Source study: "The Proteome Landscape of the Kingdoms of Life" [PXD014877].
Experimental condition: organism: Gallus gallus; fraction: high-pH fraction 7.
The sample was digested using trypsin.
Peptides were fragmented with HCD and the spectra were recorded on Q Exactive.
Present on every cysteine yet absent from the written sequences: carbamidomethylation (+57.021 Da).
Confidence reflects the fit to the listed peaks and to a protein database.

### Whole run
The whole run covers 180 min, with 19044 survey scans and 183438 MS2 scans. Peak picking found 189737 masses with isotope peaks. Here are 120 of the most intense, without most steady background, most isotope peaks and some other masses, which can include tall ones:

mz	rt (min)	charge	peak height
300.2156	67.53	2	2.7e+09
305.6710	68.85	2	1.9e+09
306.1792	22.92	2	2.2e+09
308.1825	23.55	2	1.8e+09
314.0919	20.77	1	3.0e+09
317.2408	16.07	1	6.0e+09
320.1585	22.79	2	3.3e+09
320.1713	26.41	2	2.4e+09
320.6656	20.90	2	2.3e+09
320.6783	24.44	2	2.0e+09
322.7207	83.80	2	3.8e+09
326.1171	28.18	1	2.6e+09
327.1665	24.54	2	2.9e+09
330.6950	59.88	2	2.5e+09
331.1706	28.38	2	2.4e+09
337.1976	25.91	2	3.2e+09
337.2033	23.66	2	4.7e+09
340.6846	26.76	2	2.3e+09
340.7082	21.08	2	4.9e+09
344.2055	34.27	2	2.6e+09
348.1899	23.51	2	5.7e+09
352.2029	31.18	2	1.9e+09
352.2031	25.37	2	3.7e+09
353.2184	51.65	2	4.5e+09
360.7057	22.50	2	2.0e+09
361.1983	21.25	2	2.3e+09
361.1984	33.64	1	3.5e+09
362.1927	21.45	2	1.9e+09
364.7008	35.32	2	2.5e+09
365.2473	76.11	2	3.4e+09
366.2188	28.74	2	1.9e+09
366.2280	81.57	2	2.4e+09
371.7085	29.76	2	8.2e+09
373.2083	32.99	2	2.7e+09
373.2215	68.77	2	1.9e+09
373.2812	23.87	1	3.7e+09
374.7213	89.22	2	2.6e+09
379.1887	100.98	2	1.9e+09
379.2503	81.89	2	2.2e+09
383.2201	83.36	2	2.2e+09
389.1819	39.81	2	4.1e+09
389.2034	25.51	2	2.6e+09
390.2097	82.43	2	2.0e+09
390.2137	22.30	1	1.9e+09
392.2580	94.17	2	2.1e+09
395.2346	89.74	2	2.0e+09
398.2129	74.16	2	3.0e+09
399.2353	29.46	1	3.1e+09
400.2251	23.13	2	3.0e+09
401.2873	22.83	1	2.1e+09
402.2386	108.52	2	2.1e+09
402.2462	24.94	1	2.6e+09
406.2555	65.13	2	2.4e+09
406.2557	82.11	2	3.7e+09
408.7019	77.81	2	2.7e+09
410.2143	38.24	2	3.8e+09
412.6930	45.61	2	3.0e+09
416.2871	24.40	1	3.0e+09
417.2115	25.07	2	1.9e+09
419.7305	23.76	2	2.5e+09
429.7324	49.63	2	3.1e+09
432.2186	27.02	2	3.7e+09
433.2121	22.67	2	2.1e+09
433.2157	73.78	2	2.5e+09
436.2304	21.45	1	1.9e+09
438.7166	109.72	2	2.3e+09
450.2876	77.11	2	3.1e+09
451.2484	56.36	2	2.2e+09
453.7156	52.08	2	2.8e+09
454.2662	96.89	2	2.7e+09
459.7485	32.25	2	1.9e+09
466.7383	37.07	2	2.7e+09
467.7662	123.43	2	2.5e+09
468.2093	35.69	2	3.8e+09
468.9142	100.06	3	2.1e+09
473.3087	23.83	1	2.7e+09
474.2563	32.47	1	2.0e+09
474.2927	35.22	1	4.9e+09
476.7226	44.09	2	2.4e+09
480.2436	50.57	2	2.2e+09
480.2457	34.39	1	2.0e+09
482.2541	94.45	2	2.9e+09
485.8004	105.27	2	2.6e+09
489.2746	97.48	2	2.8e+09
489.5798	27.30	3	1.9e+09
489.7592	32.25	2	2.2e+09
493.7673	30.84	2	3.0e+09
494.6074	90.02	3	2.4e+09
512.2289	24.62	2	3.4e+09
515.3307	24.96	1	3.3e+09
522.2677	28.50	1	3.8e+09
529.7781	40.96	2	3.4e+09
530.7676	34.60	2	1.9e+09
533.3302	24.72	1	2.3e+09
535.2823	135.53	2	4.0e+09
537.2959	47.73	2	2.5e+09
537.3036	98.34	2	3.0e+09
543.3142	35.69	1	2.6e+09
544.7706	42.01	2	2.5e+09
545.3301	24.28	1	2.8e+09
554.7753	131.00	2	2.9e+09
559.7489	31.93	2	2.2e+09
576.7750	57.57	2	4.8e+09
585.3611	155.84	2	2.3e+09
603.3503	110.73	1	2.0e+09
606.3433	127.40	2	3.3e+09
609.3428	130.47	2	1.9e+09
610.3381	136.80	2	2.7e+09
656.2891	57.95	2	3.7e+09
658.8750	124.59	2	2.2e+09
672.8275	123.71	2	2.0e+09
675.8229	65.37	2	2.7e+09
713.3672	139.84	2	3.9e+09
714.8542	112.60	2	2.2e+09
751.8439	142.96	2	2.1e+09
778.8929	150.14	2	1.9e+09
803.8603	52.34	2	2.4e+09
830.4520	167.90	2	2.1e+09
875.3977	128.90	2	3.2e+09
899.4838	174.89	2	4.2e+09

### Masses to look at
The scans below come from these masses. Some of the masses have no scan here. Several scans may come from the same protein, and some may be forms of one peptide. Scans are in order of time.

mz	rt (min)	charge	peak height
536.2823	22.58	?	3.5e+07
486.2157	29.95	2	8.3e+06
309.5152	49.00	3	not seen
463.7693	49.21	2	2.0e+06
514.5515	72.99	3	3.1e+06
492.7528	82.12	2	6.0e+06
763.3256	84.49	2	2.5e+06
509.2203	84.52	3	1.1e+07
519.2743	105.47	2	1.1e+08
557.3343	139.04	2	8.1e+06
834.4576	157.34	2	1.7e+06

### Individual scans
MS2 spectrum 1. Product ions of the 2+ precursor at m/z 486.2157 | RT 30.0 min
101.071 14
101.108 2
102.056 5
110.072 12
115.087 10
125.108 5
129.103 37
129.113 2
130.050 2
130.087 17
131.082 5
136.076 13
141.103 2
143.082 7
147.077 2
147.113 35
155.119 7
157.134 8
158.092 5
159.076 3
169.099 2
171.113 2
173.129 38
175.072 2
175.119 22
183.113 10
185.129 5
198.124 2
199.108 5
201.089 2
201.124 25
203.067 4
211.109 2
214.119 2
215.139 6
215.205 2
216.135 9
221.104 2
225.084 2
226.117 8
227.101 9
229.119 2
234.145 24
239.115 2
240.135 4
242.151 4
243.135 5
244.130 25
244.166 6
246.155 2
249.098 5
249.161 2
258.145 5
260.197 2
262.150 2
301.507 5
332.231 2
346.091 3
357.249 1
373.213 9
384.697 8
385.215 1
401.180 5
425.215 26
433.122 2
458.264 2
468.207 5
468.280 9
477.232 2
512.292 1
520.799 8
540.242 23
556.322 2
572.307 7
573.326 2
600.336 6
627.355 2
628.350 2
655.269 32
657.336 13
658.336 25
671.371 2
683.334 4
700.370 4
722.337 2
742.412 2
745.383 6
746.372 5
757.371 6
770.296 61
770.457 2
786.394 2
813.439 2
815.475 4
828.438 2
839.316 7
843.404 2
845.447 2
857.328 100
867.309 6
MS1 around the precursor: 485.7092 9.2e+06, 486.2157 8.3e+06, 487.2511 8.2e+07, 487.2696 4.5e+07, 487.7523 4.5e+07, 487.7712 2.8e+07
Candidate: LSDDDYSR selected as M+1
Certainty: 90%
From: Small ribosomal subunit protein uS9m (MRPS9, A0A8V0YCQ0)
Fragment assignments: Imm-R (129.113), Imm-Y (136.076), y1-NH3 (158.092), a2 (173.129), internal SD-CO (175.072), y1 (175.119), b2-H2O (183.113), b2 (201.124), internal SD (203.067), y2 (262.150), internal DDD (346.091), y3 (425.215), internal SDDD (433.122), y4 (540.242), y5 (655.269), y6 (770.296), y7-H2O (839.316), y7 (857.328)

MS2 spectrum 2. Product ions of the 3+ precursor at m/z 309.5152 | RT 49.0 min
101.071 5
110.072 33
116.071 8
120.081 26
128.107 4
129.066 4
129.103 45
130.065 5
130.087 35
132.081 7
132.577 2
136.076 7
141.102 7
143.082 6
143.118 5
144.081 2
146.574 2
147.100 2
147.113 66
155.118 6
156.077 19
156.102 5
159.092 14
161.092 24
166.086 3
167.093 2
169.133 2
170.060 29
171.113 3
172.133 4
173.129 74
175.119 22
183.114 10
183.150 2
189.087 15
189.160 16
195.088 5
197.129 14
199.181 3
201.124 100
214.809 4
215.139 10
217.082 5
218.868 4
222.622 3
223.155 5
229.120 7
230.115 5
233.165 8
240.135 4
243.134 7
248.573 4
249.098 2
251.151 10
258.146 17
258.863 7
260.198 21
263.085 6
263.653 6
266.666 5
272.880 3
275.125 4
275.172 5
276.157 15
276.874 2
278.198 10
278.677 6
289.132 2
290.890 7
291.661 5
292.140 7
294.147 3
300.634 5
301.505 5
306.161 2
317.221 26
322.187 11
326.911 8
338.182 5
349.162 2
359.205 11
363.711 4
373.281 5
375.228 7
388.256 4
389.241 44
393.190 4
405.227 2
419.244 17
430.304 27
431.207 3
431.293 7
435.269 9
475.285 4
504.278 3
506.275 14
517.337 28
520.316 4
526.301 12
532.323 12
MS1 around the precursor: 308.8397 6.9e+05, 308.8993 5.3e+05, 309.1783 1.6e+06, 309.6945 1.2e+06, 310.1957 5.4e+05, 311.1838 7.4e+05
Candidate: TVTVHLEK
Certainty: 98%
From: Nuclear migration protein nudC (NUDC, Q5ZIN1)
Fragment assignments: Imm-H (110.072), y1-H2O (129.103), y1-NH3 (130.087), y1 (147.113), a2 (173.129), b2-H2O (183.114), b2 (201.124), y2-H2O (258.146), y4^2 (263.653), y2 (276.157), internal TVH (338.182), y6^2 (363.711), y3 (389.241), y4 (526.301)

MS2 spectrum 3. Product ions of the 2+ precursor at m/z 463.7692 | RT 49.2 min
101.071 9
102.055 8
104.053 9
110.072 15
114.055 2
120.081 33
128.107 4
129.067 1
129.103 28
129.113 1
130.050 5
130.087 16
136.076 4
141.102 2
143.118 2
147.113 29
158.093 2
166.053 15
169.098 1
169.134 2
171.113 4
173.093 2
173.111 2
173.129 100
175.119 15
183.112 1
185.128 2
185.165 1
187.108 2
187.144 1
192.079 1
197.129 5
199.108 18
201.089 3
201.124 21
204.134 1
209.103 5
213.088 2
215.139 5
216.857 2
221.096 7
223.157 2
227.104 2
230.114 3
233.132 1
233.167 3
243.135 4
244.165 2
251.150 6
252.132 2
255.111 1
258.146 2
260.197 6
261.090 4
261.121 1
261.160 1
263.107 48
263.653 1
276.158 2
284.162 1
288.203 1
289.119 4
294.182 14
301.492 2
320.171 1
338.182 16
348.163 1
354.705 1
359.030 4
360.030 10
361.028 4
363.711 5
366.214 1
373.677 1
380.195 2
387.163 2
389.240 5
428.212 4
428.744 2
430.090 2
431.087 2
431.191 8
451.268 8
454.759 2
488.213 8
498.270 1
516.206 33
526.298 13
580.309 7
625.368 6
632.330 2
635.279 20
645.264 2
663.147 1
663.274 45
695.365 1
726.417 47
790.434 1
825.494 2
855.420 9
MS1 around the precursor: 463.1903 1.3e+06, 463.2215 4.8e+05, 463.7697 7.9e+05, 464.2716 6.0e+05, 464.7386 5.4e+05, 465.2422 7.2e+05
The same neutral mass as scan 2, in a different charge state and at about the same time. Shared peaks include that scan's b2, y1, y2, y3, y4, y4^2 and y6^2.
Candidate: TVTVHLEK
Certainty: 99%
From: Nuclear migration protein nudC (NUDC, Q5ZIN1)
Fragment assignments: Imm-E (102.055), Imm-H (110.072), y1-H2O (129.103), y1-NH3 (130.087), y1 (147.113), a2 (173.129), b2-H2O (183.112), b2 (201.124), y2-H2O (258.146), y4^2 (263.653), y2 (276.158), b3-H2O (284.162), internal TVH-H2O (320.171), internal TVH (338.182), y6-H2O^2 (354.705), y6^2 (363.711), internal HLE (380.195), y3 (389.240), internal TVHL (451.268), y4 (526.298), y5 (625.368), y6 (726.417)

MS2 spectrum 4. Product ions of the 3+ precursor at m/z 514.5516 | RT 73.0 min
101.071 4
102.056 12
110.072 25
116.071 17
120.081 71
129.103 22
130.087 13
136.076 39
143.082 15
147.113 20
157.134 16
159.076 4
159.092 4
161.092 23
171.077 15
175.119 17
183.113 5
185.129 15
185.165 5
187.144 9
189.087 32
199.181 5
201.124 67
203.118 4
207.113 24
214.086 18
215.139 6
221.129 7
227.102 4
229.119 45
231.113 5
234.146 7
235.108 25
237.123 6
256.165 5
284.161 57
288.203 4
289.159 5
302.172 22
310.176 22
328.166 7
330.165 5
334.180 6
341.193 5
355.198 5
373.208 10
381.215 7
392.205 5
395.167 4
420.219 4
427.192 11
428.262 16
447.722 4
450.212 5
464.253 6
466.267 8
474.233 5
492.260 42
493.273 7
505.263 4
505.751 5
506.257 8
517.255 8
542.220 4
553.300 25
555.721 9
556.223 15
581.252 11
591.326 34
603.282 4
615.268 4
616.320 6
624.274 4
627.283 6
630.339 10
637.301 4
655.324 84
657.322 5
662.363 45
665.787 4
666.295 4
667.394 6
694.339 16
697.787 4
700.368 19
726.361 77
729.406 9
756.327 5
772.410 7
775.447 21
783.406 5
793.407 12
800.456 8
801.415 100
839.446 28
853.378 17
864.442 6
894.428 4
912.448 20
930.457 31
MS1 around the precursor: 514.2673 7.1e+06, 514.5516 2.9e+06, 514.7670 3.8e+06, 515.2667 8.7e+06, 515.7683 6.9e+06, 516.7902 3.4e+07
Candidate: FM[Oxidation]EQHPEMDFSK
Certainty: 90%
From: Nuclear migration protein nudC (NUDC, Q5ZIN1)
Fragment assignments: Imm-Q (101.071), Imm-E (102.056), Imm-H (110.072), Imm-F (120.081), y1-H2O (129.103), y1-NH3 (130.087), y1 (147.113), b2-CH4SO (231.113), y2 (234.146), y3 (381.215), y7^2 (427.192), y10-H2O^2 (615.268), y10^2 (624.274), y5 (627.283), y11^2 (697.787), y6 (756.327), y7 (853.378)

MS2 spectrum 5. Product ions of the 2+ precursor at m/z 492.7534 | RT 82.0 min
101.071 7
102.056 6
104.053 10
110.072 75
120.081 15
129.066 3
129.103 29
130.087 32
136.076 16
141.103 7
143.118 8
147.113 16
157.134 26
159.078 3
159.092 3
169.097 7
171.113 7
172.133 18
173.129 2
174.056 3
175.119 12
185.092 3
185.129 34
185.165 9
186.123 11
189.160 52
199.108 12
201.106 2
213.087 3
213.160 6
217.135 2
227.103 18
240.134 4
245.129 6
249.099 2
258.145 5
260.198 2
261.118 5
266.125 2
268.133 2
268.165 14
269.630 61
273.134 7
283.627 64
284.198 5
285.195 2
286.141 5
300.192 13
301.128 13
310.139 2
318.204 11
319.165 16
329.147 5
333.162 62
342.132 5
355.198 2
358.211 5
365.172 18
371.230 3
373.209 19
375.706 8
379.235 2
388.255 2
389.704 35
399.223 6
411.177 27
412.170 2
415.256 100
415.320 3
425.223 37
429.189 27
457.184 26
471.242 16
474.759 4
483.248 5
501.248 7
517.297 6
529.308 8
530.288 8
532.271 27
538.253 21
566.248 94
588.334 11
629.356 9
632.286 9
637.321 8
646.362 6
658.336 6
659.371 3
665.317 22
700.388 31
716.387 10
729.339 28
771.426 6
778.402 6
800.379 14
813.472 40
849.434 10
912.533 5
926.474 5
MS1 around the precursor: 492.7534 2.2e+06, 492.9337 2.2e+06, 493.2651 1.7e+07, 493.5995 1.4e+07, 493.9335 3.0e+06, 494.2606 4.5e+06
Candidate: ALAPMYYR
Certainty: 70%
From: Ras-related protein Rab-22A (RAB22A, Q9UL26, Homo sapiens), if the peptide is right
Fragment assignments: Imm-M (104.053), Imm-Y (136.076), a2 (157.134), y1 (175.119), b2 (185.129), y5^2 (365.172), y3 (501.248), y4 (632.286), y5 (729.339), y6 (800.379)

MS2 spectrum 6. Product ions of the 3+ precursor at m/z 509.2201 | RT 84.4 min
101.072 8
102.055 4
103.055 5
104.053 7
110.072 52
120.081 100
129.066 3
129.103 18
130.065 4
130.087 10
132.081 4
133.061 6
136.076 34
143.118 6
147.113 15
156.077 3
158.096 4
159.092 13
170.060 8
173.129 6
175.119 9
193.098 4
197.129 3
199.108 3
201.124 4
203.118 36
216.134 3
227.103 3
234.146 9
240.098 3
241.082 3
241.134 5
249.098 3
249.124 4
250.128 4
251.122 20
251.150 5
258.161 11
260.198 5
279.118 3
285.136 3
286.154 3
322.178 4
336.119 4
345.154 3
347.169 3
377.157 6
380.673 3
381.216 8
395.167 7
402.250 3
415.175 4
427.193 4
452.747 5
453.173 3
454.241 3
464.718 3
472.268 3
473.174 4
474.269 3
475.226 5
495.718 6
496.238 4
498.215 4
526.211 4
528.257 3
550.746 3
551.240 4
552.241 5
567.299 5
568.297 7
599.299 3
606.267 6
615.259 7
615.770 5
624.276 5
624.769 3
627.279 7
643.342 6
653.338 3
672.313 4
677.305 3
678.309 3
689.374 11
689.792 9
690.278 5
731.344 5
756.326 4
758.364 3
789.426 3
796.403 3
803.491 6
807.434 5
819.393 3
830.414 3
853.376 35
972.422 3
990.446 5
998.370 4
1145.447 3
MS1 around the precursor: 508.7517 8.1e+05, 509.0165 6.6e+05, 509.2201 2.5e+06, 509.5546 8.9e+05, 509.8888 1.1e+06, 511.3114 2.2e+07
Against scan 4, the neutral mass is about 15.99 Da lighter. The peaks in common include scan 4's y1, y2, y3, y5, y6, y7, y7^2 and y10^2. Shifted by that mass, divided by the ion's charge: that scan's y11^2 to 689.792.
Candidate: FMEQHPEMDFSK
Certainty: 99%
From: Nuclear migration protein nudC (NUDC, Q5ZIN1)
Fragment assignments: Imm-Q (101.072), Imm-E (102.055), Imm-M (104.053), Imm-H (110.072), Imm-F (120.081), y1-H2O (129.103), y1-NH3 (130.087), y1 (147.113), internal PE-CO (199.108), y2-H2O (216.134), internal PE (227.103), y2 (234.146), a2 (251.122), b2 (279.118), b6-NH3^2 (377.157), y3 (381.216), internal EQH (395.167), y7^2 (427.193), internal PEMD (473.174), y8^2 (495.718), y4 (496.238), internal MEQH (526.211), y9-H2O^2 (550.746), y9-NH3^2 (551.240), y10-H2O^2 (615.259), y10-NH3^2 (615.770), y10^2 (624.276), y5 (627.279), y11^2 (689.792), b11^2 (690.278), y6 (756.326), y7 (853.376), y8-H2O (972.422), y8 (990.446), b9 (1145.447)

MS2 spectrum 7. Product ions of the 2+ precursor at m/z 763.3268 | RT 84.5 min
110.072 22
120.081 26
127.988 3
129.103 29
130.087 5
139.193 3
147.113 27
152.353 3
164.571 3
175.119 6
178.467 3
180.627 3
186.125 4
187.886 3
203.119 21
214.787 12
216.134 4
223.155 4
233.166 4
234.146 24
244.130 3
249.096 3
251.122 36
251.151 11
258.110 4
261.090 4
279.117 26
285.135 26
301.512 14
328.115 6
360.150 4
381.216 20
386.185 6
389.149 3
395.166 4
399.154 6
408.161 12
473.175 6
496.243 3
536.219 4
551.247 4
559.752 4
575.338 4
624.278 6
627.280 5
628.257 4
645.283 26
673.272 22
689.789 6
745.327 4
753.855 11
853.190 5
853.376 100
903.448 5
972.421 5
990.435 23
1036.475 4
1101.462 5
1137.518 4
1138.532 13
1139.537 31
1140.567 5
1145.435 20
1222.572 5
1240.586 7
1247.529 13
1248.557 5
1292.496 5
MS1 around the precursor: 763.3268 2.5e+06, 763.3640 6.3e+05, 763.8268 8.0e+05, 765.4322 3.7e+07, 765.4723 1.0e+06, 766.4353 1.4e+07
Same neutral mass as scan 6, in a different charge state and at about the same time. Shared peaks include that scan's y2, y3, y4, y5, y7, y8, y10^2 and y11^2.
Candidate: FMEQHPEMDFSK
Certainty: 99%
From: Nuclear migration protein nudC (NUDC, Q5ZIN1)
Fragment assignments: Imm-H (110.072), Imm-F (120.081), y1-H2O (129.103), y1-NH3 (130.087), y1 (147.113), y2-H2O (216.134), y2 (234.146), a2 (251.122), internal EQ (258.110), internal ME (261.090), b2 (279.117), y3 (381.216), internal MEQ (389.149), internal EQH (395.166), b3 (408.161), y4 (496.243), b4 (536.219), y9-NH3^2 (551.247), y9^2 (559.752), y10^2 (624.278), y5 (627.280), a5 (645.283), b5 (673.272), y11^2 (689.789), y7 (853.376), y8-H2O (972.421), y8 (990.435), y9-NH3 (1101.462), b9 (1145.435), y10 (1247.529), b10 (1292.496)

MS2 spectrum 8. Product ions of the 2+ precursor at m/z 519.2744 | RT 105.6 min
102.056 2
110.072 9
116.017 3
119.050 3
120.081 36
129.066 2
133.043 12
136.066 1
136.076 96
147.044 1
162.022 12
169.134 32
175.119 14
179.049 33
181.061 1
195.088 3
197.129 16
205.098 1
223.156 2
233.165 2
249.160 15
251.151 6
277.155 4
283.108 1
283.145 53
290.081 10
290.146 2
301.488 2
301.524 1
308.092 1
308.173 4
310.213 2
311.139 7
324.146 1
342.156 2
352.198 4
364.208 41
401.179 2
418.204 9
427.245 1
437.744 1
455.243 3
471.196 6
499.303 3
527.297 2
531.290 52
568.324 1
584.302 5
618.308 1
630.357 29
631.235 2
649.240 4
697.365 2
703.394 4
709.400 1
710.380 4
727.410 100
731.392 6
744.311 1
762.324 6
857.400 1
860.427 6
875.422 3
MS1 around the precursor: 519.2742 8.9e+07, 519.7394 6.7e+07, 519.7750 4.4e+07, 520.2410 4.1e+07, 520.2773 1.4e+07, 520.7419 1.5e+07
Candidate: YFPVLQDR
Certainty: 99%
From: Small ribosomal subunit protein uS9m (MRPS9, A0A8V0YCQ0)
Fragment assignments: Imm-F (120.081), Imm-Y (136.076), internal PV-CO (169.134), y1 (175.119), internal PV (197.129), a2 (283.145), y2 (290.146), internal PVL (310.213), b2 (311.139), y6^2 (364.208), y3-NH3 (401.179), y3 (418.204), y7^2 (437.744), y4 (531.290), y5 (630.357), y6-H2O (709.400), y6-NH3 (710.380), y6 (727.410)

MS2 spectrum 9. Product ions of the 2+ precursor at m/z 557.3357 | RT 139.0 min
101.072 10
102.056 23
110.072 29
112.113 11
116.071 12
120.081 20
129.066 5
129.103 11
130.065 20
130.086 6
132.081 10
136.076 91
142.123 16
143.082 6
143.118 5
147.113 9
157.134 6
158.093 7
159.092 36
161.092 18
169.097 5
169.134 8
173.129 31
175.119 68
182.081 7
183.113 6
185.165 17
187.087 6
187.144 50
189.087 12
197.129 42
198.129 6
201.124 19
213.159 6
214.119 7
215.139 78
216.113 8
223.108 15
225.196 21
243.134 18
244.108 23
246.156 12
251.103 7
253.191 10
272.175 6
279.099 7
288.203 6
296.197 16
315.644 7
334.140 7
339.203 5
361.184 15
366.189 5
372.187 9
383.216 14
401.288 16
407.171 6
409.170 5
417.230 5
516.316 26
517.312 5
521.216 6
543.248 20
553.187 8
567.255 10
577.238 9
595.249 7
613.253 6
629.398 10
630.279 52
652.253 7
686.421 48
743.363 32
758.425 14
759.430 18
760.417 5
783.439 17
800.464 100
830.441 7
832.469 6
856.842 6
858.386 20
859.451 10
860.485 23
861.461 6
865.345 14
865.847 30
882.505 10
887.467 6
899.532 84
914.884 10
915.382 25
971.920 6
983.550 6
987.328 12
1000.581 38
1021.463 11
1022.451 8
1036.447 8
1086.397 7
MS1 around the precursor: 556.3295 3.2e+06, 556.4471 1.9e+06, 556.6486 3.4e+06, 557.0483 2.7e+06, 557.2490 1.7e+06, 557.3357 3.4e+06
Candidate: ITVNGIDILR
Certainty: 99%
From: Small ribosomal subunit protein uS9m (MRPS9, A0A8V0YCQ0)
Fragment assignments: y1-NH3 (158.093), y1 (175.119), a2 (187.144), b2-H2O (197.129), b2 (215.139), y2 (288.203), b3-H2O (296.197), internal TVNG (372.187), y3 (401.288), y4 (516.316), y5 (629.398), y6 (686.421), y7-NH3 (783.439), y7 (800.464), y8-NH3 (882.505), y8 (899.532), y9-NH3 (983.550), y9 (1000.581)

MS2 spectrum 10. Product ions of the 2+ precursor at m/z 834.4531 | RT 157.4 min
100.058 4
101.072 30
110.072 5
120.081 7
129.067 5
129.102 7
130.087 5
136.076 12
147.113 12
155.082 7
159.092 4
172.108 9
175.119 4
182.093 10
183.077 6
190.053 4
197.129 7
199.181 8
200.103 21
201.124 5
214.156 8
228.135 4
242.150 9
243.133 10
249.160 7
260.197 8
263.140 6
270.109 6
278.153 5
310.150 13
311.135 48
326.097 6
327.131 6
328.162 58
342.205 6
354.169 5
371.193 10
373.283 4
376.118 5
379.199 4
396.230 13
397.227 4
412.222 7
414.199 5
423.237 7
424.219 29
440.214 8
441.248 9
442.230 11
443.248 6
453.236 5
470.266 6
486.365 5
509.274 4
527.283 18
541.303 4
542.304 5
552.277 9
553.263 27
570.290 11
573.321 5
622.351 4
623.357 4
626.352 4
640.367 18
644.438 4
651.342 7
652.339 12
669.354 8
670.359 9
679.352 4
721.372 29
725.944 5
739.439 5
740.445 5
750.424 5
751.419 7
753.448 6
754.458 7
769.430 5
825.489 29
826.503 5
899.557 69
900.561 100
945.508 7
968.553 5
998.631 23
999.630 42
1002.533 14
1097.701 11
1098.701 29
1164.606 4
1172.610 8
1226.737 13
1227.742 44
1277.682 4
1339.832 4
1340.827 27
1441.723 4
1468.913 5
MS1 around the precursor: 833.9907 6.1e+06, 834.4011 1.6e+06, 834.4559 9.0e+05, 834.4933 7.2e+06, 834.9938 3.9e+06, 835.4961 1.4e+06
Candidate: [Gln->pyro-Glu]-QAQMEVVPSASALIIK
Certainty: 99%
From: Large ribosomal subunit protein uL11 (A0A8D1MZJ8, Sus scrofa)
Fragment assignments: Imm-Q (101.072), y1-H2O (129.102), y1-NH3 (130.087), y1 (147.113), a2 (155.082), b2 (183.077), y2 (260.197), b3 (311.135), y3 (373.283), y4 (486.365), y6 (644.438), y9 (899.557), y10 (998.631), y11 (1097.701), y12 (1226.737)

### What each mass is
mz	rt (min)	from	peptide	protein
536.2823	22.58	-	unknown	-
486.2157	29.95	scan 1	LSDDDYSR selected as M+1	MRPS9
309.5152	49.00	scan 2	TVTVHLEK	NUDC
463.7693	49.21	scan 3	TVTVHLEK	NUDC
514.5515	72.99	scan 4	FM[Oxidation]EQHPEMDFSK	NUDC
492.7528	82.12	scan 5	ALAPMYYR (uncertain)	RAB22A, if the peptide is right
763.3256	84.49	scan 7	FMEQHPEMDFSK	NUDC
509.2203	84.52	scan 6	FMEQHPEMDFSK	NUDC
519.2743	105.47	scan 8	YFPVLQDR	MRPS9
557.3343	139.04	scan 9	ITVNGIDILR	MRPS9
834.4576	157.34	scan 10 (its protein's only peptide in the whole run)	[Gln->pyro-Glu]-QAQMEVVPSASALIIK	Large ribosomal subunit protein uL11 (A0A8D1MZJ8) (rests on one peptide)

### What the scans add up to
- Scans 1, 8 and 9: 3 peptides of Small ribosomal subunit protein uS9m (MRPS9, A0A8V0YCQ0). These scans cover residues 194-201 and 274-291 of its 377 residues.
- Scans 2, 3, 4, 6 and 7: 2 peptides of Nuclear migration protein nudC (NUDC, Q5ZIN1). These scans cover residues 250-257 and 326-337 of its 341 residues.